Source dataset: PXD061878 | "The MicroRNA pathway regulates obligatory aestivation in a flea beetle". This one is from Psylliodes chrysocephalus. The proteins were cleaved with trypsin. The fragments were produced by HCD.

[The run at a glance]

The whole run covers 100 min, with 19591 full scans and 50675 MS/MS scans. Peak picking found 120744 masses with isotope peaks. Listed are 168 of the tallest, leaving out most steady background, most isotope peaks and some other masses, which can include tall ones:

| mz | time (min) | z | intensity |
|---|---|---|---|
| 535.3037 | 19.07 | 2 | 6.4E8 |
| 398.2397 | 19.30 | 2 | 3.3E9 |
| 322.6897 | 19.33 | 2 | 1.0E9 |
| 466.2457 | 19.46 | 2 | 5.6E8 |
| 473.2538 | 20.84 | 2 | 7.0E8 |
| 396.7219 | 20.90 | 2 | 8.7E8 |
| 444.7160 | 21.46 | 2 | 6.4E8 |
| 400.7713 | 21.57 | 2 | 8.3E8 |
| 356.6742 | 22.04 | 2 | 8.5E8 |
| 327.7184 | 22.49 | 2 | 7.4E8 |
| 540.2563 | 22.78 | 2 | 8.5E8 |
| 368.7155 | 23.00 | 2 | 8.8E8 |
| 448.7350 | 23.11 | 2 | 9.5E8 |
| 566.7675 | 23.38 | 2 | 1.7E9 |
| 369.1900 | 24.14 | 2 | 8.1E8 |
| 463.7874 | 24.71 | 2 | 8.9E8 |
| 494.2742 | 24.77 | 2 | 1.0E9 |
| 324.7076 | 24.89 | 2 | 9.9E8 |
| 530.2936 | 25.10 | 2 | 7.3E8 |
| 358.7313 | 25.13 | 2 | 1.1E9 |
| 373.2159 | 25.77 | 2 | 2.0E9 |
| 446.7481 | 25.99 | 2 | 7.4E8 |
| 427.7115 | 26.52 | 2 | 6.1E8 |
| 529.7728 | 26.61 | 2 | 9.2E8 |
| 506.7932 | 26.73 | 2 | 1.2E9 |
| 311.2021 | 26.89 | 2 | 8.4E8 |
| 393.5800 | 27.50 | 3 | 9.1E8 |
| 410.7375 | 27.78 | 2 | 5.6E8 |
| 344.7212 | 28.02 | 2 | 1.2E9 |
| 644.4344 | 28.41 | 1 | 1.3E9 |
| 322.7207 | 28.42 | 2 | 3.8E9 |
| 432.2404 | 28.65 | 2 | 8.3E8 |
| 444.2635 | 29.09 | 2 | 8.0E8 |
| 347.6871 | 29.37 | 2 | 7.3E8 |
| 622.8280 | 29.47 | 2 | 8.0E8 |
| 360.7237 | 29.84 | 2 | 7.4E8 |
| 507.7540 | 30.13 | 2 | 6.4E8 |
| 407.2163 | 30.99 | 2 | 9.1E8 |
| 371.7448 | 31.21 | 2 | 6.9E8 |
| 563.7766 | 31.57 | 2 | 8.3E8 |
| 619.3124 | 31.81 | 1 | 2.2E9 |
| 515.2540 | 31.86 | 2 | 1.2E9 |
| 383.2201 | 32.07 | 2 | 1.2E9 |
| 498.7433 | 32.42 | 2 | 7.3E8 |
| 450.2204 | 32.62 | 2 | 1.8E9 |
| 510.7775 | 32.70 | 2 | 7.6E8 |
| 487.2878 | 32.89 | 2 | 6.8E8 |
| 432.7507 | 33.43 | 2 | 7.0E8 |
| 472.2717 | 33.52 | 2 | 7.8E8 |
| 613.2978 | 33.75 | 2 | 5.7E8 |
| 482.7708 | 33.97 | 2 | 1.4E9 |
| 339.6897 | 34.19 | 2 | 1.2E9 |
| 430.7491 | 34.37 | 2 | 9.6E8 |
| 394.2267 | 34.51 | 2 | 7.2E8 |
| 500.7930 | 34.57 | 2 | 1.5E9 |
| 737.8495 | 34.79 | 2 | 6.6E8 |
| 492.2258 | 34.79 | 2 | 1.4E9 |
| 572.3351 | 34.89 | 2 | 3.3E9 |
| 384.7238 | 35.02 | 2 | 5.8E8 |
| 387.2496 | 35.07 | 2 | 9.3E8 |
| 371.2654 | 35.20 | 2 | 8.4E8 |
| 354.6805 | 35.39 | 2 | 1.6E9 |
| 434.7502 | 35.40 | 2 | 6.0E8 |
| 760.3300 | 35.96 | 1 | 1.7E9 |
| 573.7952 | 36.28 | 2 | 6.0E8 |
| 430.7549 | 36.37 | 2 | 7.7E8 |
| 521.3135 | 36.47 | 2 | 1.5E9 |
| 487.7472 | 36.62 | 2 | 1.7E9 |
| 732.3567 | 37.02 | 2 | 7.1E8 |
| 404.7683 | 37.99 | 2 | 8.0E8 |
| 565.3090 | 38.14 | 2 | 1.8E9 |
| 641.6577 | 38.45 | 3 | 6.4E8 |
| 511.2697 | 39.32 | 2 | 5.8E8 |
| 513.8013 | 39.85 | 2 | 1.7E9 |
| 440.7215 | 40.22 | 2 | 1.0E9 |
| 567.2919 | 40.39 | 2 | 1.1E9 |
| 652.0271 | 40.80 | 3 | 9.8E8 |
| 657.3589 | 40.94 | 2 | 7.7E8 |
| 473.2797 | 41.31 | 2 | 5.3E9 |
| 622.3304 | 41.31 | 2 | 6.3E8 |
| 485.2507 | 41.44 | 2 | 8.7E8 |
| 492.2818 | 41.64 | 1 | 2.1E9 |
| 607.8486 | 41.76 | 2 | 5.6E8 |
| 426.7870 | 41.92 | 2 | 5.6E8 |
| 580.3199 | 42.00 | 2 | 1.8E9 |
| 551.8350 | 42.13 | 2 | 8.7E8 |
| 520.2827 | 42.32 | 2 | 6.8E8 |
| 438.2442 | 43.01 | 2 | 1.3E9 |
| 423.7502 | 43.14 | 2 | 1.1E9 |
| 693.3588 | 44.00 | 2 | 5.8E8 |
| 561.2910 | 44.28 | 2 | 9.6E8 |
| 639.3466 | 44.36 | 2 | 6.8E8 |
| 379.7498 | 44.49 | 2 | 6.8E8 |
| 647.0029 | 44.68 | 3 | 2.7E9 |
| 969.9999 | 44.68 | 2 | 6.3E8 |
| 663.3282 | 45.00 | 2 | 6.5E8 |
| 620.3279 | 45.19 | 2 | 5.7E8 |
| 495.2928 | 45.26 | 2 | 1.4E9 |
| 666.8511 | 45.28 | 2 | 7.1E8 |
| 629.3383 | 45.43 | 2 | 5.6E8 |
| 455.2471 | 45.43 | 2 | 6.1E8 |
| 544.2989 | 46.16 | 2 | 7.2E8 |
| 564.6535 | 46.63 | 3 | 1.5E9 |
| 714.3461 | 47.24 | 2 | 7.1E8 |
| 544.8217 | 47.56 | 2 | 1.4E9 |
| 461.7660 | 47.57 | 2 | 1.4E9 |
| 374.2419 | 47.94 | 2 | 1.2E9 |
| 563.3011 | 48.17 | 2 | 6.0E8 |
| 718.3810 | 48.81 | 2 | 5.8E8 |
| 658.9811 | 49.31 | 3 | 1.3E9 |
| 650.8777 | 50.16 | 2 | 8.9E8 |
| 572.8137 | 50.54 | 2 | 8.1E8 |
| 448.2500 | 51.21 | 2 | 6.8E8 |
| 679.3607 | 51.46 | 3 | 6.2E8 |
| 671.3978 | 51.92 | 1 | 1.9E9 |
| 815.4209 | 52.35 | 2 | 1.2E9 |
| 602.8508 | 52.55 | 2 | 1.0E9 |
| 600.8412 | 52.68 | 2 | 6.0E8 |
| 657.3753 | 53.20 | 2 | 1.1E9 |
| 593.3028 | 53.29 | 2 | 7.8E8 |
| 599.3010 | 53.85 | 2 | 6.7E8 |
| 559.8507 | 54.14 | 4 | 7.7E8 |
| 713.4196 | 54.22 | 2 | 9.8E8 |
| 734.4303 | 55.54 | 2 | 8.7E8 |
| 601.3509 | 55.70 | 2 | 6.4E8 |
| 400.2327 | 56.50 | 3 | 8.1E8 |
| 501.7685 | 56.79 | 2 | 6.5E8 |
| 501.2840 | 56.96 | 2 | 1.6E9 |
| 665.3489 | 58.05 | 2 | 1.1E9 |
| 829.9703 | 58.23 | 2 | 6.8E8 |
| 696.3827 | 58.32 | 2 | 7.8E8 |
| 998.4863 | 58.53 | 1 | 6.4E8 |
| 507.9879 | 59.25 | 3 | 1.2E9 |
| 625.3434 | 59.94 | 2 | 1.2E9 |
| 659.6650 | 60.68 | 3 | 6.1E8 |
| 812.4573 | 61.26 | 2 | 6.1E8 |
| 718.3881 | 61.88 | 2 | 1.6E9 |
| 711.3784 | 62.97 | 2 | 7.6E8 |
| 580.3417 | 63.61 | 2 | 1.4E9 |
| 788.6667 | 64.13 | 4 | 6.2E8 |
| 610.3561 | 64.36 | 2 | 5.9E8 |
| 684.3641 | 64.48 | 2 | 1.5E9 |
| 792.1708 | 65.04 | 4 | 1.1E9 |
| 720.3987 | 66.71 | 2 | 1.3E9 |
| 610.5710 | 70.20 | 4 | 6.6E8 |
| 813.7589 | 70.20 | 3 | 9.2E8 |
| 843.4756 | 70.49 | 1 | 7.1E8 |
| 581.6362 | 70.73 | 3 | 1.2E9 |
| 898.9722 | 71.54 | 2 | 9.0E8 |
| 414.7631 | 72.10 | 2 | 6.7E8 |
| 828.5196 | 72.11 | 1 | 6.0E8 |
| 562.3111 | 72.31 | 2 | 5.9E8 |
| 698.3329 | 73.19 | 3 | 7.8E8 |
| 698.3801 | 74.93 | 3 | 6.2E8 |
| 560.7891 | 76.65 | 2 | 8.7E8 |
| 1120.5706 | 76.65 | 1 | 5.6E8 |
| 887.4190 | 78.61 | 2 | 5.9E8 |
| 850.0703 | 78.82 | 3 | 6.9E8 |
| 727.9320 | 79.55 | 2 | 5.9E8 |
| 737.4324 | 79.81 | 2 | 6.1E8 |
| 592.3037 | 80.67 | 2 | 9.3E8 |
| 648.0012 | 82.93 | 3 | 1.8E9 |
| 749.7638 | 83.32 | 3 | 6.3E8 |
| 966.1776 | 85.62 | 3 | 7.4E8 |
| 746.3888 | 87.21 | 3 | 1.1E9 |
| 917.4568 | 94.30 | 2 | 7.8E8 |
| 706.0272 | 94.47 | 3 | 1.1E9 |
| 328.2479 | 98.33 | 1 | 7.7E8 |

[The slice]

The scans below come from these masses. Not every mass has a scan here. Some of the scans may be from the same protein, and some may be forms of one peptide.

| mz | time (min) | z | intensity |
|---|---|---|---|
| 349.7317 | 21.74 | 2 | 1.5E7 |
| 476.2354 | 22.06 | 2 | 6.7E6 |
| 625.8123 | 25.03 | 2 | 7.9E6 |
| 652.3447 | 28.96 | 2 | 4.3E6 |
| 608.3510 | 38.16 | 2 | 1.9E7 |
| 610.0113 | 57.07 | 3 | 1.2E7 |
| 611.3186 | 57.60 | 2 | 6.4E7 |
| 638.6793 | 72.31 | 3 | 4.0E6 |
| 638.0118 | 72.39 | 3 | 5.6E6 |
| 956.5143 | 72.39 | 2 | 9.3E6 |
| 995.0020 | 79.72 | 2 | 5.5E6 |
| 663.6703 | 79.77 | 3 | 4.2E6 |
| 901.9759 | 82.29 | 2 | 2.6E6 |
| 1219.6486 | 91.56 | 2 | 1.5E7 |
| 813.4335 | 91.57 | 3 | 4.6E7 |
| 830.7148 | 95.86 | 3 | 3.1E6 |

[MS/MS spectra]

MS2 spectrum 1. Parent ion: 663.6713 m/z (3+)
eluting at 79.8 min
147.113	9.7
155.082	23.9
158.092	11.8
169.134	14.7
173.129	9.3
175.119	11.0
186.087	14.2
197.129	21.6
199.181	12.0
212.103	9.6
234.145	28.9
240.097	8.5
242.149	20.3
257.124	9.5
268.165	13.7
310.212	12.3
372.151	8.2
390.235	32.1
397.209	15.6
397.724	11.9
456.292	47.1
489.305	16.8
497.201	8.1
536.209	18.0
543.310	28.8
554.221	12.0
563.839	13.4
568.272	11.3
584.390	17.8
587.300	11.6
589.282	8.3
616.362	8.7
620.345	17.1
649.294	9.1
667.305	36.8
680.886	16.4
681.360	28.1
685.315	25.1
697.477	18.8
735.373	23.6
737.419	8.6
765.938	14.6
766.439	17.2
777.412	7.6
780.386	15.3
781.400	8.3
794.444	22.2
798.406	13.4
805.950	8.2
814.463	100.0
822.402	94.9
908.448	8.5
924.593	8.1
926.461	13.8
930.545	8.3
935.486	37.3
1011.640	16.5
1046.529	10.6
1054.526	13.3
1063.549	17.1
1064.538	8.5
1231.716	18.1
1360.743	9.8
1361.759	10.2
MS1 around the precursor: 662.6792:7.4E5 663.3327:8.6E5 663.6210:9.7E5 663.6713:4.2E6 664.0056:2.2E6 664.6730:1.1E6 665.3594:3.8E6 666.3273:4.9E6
Rank 1: EGSGPSGLLQQISDMVGVSK, probability 99%
From: Class II aldolase/adducin N-terminal domain-containing protein (PSYICH_LOCUS2914, A0A9P0G636)
Peaks accounted for: y8 822.40, y9 935.49, b8-H2O 667.31, y4 390.24, y2 234.15, b8 685.32, y7 735.37, y6 620.35, y10 1063.55, y5 489.31, b9-H2O 780.39, b10 926.46, b9 798.41, b11 1054.53, b7-H2O 554.22, y11-H2O^2+ 587.30, y10-NH3 1046.53, y1 147.11, b10-H2O 908.45, b6-H2O 497.20

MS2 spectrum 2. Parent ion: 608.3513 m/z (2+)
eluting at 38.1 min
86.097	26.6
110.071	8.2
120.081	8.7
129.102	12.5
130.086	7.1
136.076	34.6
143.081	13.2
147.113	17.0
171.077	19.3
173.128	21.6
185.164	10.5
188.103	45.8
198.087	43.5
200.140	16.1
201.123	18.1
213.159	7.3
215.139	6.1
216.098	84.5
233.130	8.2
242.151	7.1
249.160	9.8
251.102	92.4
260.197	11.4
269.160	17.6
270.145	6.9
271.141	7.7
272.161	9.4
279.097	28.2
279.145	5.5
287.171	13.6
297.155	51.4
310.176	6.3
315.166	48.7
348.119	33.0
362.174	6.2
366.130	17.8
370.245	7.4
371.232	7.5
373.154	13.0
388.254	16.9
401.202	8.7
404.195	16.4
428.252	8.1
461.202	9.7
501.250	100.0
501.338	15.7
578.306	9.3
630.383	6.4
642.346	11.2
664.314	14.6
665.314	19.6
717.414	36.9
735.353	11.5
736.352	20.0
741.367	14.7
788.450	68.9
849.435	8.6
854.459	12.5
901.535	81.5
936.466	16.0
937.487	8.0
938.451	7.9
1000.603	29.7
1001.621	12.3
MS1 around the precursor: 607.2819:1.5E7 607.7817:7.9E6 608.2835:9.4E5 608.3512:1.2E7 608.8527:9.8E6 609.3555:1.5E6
Rank 1: NTVLASEIQLK, probability 99%
From: Class II aldolase/adducin N-terminal domain-containing protein (PSYICH_LOCUS2914, A0A9P0G636)
Peaks accounted for: b2 216.10, y8 901.54, y7 788.45, b3-H2O 297.16, b3 315.17, a2 188.10, b2-H2O 198.09, y6 717.41, y9 1000.60, L/I immonium 86.10, internal TV-CO 173.13, internal TV 201.12, y1 147.11, y3 388.25, y4 501.34, a3 287.17, y1-H2O 129.10, y2 260.20, internal VL-CO 185.16, internal LAS 272.16, internal LASE 401.20, b4 428.25, y3-NH3 371.23, y3-H2O 370.25, internal VL 213.16, y1-NH3 130.09, internal IQ 242.15, y5 630.38
Looks chimeric with: DYSLAYPPC(cam)K, charge 2, m/z 607.28; its peaks: b2 279.10, b3 366.13, y3 404.20, y4 501.25, y5 664.31, y6 735.35

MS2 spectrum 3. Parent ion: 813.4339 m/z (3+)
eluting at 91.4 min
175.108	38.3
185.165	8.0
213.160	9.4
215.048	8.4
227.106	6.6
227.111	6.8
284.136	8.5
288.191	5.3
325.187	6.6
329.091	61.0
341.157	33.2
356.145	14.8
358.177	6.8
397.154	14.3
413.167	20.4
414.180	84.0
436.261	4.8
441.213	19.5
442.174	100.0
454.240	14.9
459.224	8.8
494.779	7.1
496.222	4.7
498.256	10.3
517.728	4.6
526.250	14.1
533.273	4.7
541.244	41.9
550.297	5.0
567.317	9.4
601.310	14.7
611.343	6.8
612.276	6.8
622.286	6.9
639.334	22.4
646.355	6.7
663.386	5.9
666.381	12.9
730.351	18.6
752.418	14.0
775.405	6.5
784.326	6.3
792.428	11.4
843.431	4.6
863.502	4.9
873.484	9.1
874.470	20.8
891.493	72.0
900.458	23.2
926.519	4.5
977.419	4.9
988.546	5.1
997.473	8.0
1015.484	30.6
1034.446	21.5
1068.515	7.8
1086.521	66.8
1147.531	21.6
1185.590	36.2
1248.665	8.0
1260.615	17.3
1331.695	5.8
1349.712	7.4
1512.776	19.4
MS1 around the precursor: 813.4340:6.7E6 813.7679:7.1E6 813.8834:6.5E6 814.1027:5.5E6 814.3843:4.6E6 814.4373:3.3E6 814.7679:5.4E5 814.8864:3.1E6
Rank 1: GPAPLNLEVPPYTYPEEGLLIVG, probability 99%
From: Cytochrome b-c1 complex subunit Rieske, mitochondrial (PSYICH_LOCUS13911, A0A9P0DAI0)
Peaks accounted for: b9 891.49, y2 175.11, internal PEEGLL 639.33, b9-NH3 874.47, internal PEEG 413.17, b14 1512.78, internal PEE 356.15, internal PEEGL 526.25, internal PLNLEV 666.38, b8 792.43, internal PLNLE 567.32, b9-H2O 873.48, internal PPYT 459.22, b12 1248.67, b13 1349.71, internal PPYTY 622.29, internal PPY 358.18, b7-NH3 646.36, internal PLN 325.19, b8-NH3 775.41, b7 663.39, b13-H2O 1331.70, y3 288.19, b10 988.55, b6 550.30, a9 863.50, b5 436.26, b6-NH3 533.27, y9 926.52

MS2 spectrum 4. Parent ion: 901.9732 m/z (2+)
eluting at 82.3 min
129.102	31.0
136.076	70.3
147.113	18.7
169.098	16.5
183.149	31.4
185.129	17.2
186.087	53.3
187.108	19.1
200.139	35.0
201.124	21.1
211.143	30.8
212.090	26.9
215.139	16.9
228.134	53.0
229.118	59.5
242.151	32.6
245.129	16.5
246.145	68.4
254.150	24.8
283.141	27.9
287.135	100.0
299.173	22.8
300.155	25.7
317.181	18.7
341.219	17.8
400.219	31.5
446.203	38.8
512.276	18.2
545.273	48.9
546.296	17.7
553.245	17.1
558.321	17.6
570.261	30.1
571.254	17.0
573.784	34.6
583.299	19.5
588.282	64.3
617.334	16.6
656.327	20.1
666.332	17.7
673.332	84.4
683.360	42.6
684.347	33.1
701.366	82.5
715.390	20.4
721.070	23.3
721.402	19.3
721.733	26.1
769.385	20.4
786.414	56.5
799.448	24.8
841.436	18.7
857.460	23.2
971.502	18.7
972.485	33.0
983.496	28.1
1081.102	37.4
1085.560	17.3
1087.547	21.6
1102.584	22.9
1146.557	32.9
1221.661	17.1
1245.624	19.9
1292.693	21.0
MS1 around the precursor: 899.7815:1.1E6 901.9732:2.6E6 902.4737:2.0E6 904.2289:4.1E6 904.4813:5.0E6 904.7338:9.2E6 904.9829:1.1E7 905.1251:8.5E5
Rank 1: TGQIGMLPANYVQLANI, probability 99%
From: LIM and SH3 domain protein Lasp (PSYICH_LOCUS7049, A0A9P0CU21)
Peaks accounted for: b3 287.14, internal PANYVQ 673.33, b7 701.37, Y immonium 136.08, y2 246.15, b6 588.28, y2-NH3 229.12, y2-H2O 228.13, internal PANYV 545.27, b7-H2O 683.36, internal PANY 446.20, b7-NH3 684.35, b11 1146.56, b4 400.22, b6-H2O 570.26, b10 983.50, internal PAN 283.14, y3-NH3 300.16, y10 1102.58, y3-H2O 299.17, b12 1245.62, y3 317.18, internal VQL 341.22, y5 558.32, y10-NH3 1085.56, b6-NH3 571.25

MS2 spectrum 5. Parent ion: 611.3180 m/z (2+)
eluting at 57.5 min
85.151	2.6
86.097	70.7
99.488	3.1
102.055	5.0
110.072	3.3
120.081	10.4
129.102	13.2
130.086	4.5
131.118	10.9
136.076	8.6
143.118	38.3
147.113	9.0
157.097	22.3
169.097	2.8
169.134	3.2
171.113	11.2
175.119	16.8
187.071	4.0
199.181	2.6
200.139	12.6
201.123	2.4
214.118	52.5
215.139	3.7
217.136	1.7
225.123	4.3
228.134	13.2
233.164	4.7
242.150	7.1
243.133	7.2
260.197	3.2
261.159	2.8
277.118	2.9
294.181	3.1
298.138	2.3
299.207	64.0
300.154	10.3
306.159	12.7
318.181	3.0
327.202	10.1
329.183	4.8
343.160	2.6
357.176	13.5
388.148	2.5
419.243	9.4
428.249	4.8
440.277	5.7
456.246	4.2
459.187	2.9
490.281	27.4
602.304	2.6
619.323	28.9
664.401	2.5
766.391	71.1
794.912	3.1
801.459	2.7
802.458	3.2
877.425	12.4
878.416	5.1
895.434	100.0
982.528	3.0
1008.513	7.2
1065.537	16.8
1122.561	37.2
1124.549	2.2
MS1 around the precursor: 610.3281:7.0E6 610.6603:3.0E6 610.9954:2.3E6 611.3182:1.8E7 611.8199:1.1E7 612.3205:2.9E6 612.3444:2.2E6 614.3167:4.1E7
Rank 1: VGGIEFEALMR, probability 99%
From: Class II aldolase/adducin N-terminal domain-containing protein (PSYICH_LOCUS2914, A0A9P0G636)
Peaks accounted for: y7 895.43, y6 766.39, L/I immonium 86.10, a4 299.21, b3 214.12, internal GI-CO 143.12, y10 1122.56, y5 619.32, y4 490.28, b2 157.10, y1 175.12, y9 1065.54, internal GGIE 357.18, internal GGI 228.13, a2 129.10, y2 306.16, y7-H2O 877.43, internal GI 171.11, F immonium 120.08, internal GIE 300.15, b4 327.20, y3 419.24, internal IE 243.13, y8 1008.51, E immonium 102.06, a5 428.25, internal IE-H2O 225.12, b5 456.25, internal IE-CO 215.14, internal EF 277.12

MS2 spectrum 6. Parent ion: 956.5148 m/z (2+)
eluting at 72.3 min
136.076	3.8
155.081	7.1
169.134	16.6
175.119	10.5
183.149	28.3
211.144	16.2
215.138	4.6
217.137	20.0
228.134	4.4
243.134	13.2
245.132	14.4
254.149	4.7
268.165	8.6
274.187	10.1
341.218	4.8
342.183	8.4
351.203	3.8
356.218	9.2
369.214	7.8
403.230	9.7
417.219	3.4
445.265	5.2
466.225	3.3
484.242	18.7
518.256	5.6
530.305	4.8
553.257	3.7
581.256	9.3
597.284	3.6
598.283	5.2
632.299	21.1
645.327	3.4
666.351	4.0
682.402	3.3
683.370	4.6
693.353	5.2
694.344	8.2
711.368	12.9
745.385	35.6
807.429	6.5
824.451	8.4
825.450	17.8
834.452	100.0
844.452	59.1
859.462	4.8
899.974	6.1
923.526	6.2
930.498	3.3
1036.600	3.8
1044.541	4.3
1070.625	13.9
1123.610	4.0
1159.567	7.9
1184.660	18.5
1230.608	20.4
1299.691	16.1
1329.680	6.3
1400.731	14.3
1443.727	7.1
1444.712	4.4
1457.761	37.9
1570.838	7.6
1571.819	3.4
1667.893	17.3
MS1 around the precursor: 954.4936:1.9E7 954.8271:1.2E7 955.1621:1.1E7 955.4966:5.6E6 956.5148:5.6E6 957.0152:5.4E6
Rank 1: LMPLGTDNLIVINDEVR, probability 99%
From: Class II aldolase/adducin N-terminal domain-containing protein (PSYICH_LOCUS2914, A0A9P0G636)
Peaks accounted for: y15^2+ 834.45, y7 844.45, y13 1457.76, y6 745.39, internal PL-CO 183.15, y5 632.30, a2 217.14, internal PLGTD 484.24, y10 1184.66, y15-H2O^2+ 825.45, y15 1667.89, internal PL 211.14, y11 1299.69, b2 245.13, y12 1400.73, y9 1070.63, y1 175.12, y2 274.19, y3 403.23, internal PLG 268.17, b3 342.18, internal PLGT 369.21, y14 1570.84, y16^2+ 899.97, y4 518.26, internal PLGTDN 598.28, internal NLI 341.22, internal NL 228.13

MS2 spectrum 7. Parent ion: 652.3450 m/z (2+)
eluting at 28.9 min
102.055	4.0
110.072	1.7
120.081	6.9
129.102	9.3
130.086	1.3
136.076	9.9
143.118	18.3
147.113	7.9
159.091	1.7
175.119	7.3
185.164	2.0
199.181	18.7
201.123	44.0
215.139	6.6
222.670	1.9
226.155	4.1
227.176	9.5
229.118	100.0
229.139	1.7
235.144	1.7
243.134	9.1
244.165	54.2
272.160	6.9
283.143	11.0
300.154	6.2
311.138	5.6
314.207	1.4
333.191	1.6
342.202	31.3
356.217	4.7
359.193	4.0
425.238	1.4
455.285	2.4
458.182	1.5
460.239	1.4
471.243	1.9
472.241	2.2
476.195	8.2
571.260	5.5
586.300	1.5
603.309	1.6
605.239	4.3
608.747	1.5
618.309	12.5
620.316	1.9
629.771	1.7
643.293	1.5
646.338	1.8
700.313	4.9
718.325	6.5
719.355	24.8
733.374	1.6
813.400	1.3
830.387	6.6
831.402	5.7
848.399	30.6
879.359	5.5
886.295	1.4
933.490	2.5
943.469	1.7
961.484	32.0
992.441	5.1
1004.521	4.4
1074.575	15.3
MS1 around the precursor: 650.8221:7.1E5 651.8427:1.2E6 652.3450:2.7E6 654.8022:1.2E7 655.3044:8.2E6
Rank 1: VEILETGTTDPK selected as M+1, probability 99%
From: Class II aldolase/adducin N-terminal domain-containing protein (PSYICH_LOCUS2914, A0A9P0G636)
Peaks accounted for: b2 229.12, y2 244.17, a2 201.12, y9 961.48, b3 342.20, y8 848.40, y7 719.36, internal IL-CO 199.18, y10 1074.58, y6 618.31, internal IL 227.18, y1-H2O 129.10, internal EI 243.13, y1 147.11, y8-H2O 830.39, internal EI-CO 215.14, internal EIL 356.22, y2-H2O 226.16, y3 359.19, E immonium 102.06, b4 455.29, y9-H2O^2+ 472.24, y9-H2O 943.47, y4 460.24, a3 314.21, y1-NH3 130.09

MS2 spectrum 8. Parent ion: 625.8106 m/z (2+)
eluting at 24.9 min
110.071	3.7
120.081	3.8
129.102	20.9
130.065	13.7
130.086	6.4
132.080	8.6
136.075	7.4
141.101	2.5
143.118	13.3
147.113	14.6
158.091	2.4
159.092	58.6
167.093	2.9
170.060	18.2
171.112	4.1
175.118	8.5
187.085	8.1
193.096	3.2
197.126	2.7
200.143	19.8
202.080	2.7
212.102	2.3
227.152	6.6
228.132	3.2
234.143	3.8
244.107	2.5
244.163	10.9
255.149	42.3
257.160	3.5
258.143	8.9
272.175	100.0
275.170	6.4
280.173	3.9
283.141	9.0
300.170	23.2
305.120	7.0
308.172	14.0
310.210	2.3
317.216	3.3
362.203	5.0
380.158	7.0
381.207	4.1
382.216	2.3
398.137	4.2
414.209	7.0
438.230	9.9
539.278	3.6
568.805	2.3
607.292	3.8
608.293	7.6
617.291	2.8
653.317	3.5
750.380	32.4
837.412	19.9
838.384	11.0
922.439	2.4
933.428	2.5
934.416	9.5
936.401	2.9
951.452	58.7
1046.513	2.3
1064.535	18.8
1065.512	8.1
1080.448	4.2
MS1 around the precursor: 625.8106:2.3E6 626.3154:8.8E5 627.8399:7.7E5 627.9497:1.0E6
Rank 1: WLNSPNTYQK, probability 99%
From: Class II aldolase/adducin N-terminal domain-containing protein (PSYICH_LOCUS2914, A0A9P0G636)
Peaks accounted for: a2 272.18, y8 951.45, W immonium 159.09, y6 750.38, b2 300.17, y1-H2O 129.10, y7 837.41, y9 1064.54, y1 147.11, y3 438.23, y8-NH3 934.42, y2-NH3 258.14, Y immonium 136.08, b3 414.21, y1-NH3 130.09, y2 275.17, y4 539.28, y5 653.32, y2-H2O 257.16, internal LN 228.13, precursor-NH3^2+ 617.29, internal NS 202.08, y8-H2O 933.43, y9-H2O 1046.51, internal PN 212.10

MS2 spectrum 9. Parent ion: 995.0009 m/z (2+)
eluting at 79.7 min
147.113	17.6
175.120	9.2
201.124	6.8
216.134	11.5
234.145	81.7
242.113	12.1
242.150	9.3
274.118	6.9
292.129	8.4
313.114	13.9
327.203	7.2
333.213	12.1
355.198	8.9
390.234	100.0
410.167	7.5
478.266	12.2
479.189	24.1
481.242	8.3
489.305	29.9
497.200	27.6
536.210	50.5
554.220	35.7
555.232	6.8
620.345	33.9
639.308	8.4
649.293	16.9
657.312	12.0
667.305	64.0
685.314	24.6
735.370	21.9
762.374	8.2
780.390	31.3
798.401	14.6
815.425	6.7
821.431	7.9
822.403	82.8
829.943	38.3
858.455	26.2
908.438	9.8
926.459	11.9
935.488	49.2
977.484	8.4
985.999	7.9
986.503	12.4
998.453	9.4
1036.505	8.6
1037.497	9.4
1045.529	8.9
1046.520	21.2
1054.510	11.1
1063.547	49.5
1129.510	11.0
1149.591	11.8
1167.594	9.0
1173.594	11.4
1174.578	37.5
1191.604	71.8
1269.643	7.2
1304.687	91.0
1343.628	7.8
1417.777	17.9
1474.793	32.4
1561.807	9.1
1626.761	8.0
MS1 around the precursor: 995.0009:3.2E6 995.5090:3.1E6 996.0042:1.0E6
The same neutral mass as scan 1, in a different charge state and at about the same time. Recurring here: that scan's y2, y4, y5, y6, y7, y8, y9 and y10.
Rank 1: EGSGPSGLLQQISDMVGVSK, probability 99%
From: Class II aldolase/adducin N-terminal domain-containing protein (PSYICH_LOCUS2914, A0A9P0G636)
Peaks accounted for: y4 390.23, y12 1304.69, y8 822.40, y2 234.15, y11 1191.60, b8-H2O 667.31, y10 1063.55, y9 935.49, y16^2+ 829.94, y11-NH3 1174.58, b7-H2O 554.22, y6 620.35, y14 1474.79, b9-H2O 780.39, y5 489.31, b6-H2O 497.20, y17^2+ 858.46, b8 685.31, y7 735.37, y10-NH3 1046.52, y13 1417.78, y1 147.11, b9 798.40, b4-H2O 313.11, precursor-H2O^2+ M+1 986.50, y3 333.21, internal SGP 242.11, b10 926.46, b12-H2O 1149.59, y2-H2O 216.13, y11-H2O 1173.59, b11 1054.51, b11-NH3 1037.50, internal LQ 242.15, b12 1167.59, internal PSGL 355.20, y10-H2O 1045.53, b11-H2O 1036.51, precursor-H2O^2+ 986.00, y16-NH3^2+ 821.43, b5-H2O 410.17, internal IS 201.12

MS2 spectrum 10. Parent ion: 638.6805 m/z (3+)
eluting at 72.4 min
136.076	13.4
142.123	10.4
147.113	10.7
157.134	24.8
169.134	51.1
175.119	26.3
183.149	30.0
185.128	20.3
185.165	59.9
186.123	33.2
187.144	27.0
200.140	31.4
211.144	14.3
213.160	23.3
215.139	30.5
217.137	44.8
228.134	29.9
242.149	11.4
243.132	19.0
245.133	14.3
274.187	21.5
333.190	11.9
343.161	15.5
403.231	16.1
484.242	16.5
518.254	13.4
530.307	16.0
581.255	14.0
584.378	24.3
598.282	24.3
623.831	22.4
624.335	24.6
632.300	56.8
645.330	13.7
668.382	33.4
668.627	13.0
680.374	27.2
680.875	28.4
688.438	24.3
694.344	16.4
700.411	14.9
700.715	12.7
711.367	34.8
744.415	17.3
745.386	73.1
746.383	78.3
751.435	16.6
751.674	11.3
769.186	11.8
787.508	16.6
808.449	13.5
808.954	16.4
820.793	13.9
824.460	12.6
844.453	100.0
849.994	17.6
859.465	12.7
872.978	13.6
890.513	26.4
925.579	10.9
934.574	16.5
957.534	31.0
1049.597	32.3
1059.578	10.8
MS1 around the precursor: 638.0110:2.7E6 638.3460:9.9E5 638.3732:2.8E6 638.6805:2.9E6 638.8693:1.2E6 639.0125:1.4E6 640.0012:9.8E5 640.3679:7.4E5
Rank 1: LMPLGTDNLIVINDEVR selected as M+2, probability 98%
From: Class II aldolase/adducin N-terminal domain-containing protein (PSYICH_LOCUS2914, A0A9P0G636)
Peaks accounted for: y7 844.45, y6 M+1 746.38, y6 745.39, y5 632.30, a2 217.14, y8 957.53, y1 175.12, internal PLGTDN 598.28, y2 274.19, internal PLGTD 484.24, y3 403.23, internal DNL 343.16, b2 245.13, y4 518.25

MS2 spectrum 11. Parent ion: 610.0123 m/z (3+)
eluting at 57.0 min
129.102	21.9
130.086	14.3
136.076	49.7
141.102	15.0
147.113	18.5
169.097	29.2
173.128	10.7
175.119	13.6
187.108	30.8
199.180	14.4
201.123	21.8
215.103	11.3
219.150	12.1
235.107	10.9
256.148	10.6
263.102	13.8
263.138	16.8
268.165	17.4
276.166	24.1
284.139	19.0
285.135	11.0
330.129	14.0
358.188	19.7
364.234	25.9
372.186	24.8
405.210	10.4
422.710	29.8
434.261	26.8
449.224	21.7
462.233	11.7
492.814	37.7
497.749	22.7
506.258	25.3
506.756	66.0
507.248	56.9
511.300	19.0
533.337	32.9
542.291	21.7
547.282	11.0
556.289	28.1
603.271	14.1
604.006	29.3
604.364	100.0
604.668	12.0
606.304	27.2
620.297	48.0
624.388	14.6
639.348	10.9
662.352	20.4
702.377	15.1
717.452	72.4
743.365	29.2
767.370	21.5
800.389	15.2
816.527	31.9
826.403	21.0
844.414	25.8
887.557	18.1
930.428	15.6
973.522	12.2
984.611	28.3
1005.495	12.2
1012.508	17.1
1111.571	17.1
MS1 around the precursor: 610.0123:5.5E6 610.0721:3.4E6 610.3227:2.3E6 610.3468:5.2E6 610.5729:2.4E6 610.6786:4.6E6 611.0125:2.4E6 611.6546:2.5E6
Rank 1: C(pyrocam)IIHVHTPAVIAVSSLK, probability 70% / other, probability 30%
From: Class II aldolase/adducin N-terminal domain-containing protein (PSYICH_LOCUS2914, A0A9P0G636), if the peptide is right
Peaks accounted for: y6 604.36, y7 717.45, b9^2+ 506.76, y10^2+ 492.81, y5 533.34, y8 816.53, internal VS 187.11, b7^2+ 422.71, precursor-H2O^3+ 604.01, b6 743.37, internal PA 169.10, y10 984.61, b10^2+ 556.29, b5 606.30, y4 434.26, internal IIH 364.23, b7 844.41, b6^2+ 372.19, b9-H2O^2+ 497.75, y1-H2O 129.10, internal SL 201.12, b7-H2O 826.40, y1 147.11, y9 887.56, internal PAV 268.17, b9 1012.51, b10 1111.57, internal PA-CO 141.10, y1-NH3 130.09, b8-H2O^2+ 462.23, b10-H2O^2+ 547.28, b12-H2O^2+ 639.35, internal SL-CO 173.13

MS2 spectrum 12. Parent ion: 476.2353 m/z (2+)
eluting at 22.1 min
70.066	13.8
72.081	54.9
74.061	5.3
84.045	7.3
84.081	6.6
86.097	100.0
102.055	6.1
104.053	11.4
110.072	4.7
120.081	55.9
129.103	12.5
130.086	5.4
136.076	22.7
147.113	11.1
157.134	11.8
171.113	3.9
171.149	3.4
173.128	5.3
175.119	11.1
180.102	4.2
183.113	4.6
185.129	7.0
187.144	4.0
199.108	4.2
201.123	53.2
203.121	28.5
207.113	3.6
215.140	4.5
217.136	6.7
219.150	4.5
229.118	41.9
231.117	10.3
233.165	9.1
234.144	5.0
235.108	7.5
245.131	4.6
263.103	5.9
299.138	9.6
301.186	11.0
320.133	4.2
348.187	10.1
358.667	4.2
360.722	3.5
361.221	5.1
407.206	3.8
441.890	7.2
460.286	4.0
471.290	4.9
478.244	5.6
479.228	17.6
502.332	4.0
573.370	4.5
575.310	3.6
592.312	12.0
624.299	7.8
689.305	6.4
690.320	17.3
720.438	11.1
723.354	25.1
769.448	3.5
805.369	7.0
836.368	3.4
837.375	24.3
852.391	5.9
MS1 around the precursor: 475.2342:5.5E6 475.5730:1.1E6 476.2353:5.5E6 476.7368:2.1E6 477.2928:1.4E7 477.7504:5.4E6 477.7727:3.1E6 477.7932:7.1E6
Rank 1: VEMIMNSK, probability 99%
From: Class II aldolase/adducin N-terminal domain-containing protein (PSYICH_LOCUS2914, A0A9P0G636)
Peaks accounted for: L/I immonium 86.10, V immonium 72.08, a2 201.12, b2 229.12, y6 723.35, y4 479.23, y1-H2O 129.10, y5 592.31, M immonium 104.05, y1 147.11, y3 348.19, E-H2O immonium 84.05, internal MI-CO 217.14, K-NH3 immonium 84.08, E immonium 102.06, y7 852.39, y1-NH3 130.09, y2 234.14, internal MI 245.13

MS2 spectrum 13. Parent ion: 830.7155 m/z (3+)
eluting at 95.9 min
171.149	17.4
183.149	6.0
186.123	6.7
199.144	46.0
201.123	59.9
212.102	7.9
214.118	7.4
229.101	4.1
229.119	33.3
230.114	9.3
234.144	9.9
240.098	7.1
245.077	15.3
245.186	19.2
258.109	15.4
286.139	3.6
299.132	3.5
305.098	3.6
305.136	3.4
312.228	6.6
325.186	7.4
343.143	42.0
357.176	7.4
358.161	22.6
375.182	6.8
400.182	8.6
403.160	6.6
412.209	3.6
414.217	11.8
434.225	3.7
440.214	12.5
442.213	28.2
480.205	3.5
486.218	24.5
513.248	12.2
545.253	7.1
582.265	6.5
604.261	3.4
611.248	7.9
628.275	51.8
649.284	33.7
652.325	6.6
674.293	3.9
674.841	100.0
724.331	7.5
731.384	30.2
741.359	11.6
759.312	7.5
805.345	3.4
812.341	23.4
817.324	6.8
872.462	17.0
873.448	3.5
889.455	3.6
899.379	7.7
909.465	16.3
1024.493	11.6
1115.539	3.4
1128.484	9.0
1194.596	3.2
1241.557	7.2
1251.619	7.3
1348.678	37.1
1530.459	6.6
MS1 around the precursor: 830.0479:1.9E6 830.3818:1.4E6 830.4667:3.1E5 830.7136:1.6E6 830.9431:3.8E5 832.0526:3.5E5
Rank 1: none found

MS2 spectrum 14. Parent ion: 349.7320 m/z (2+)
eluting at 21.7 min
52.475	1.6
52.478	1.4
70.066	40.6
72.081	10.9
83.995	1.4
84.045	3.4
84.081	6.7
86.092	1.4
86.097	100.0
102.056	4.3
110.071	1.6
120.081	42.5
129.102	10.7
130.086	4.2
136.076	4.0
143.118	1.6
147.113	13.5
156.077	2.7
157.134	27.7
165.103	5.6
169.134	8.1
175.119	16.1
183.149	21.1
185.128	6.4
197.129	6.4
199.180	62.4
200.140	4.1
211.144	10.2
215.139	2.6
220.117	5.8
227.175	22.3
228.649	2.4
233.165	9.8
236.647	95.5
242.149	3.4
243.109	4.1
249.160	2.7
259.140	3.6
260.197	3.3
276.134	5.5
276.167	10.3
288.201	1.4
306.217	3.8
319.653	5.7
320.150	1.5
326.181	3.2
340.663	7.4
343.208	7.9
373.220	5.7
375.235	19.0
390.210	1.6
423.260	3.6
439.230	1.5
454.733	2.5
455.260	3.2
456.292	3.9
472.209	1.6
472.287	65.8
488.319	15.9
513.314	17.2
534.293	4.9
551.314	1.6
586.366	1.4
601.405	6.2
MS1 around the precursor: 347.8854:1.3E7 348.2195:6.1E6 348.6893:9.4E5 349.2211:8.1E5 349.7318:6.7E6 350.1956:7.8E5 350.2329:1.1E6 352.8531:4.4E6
Rank 1: none found

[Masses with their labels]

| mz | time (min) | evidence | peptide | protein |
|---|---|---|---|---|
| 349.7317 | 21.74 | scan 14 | not assigned | - |
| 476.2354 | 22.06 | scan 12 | VEMIMNSK | Class II aldolase/adducin N-terminal domain-containing protein (A0A9P0G636) |
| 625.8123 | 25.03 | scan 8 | WLNSPNTYQK | Class II aldolase/adducin N-terminal domain-containing protein (A0A9P0G636) |
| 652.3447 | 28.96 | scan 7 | VEILETGTTDPK selected as M+1 | Class II aldolase/adducin N-terminal domain-containing protein (A0A9P0G636) |
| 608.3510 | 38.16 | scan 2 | NTVLASEIQLK | Class II aldolase/adducin N-terminal domain-containing protein (A0A9P0G636) |
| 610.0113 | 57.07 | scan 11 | C(pyrocam)IIHVHTPAVIAVSSLK (uncertain) | Class II aldolase/adducin N-terminal domain-containing protein (A0A9P0G636), if the peptide is right |
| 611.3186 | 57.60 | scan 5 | VGGIEFEALMR | Class II aldolase/adducin N-terminal domain-containing protein (A0A9P0G636) |
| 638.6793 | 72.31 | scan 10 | LMPLGTDNLIVINDEVR selected as M+2 | Class II aldolase/adducin N-terminal domain-containing protein (A0A9P0G636) |
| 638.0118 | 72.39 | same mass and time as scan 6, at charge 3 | LMPLGTDNLIVINDEVR | Class II aldolase/adducin N-terminal domain-containing protein (A0A9P0G636) |
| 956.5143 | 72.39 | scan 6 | LMPLGTDNLIVINDEVR | Class II aldolase/adducin N-terminal domain-containing protein (A0A9P0G636) |
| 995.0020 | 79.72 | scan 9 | EGSGPSGLLQQISDMVGVSK | Class II aldolase/adducin N-terminal domain-containing protein (A0A9P0G636) |
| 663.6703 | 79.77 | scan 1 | EGSGPSGLLQQISDMVGVSK | Class II aldolase/adducin N-terminal domain-containing protein (A0A9P0G636) |
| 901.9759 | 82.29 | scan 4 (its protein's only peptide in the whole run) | TGQIGMLPANYVQLANI | LIM and SH3 domain protein Lasp (A0A9P0CU21) (rests on one peptide) |
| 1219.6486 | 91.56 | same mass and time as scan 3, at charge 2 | GPAPLNLEVPPYTYPEEGLLIVG | Cytochrome b-c1 complex subunit Rieske, mitochondrial (A0A9P0DAI0) |
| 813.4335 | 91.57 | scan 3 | GPAPLNLEVPPYTYPEEGLLIVG | Cytochrome b-c1 complex subunit Rieske, mitochondrial (A0A9P0DAI0) |
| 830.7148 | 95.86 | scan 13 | not assigned | - |

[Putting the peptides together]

- Scans 1, 2, 5, 6, 7, 8, 9, 10 and 12: 7 peptides of Class II aldolase/adducin N-terminal domain-containing protein (PSYICH_LOCUS2914, A0A9P0G636). These scans cover residues 44-51, 67-86, 294-321, 354-364 and 432-453 of its 1289 residues. Scan 11 may belong here too.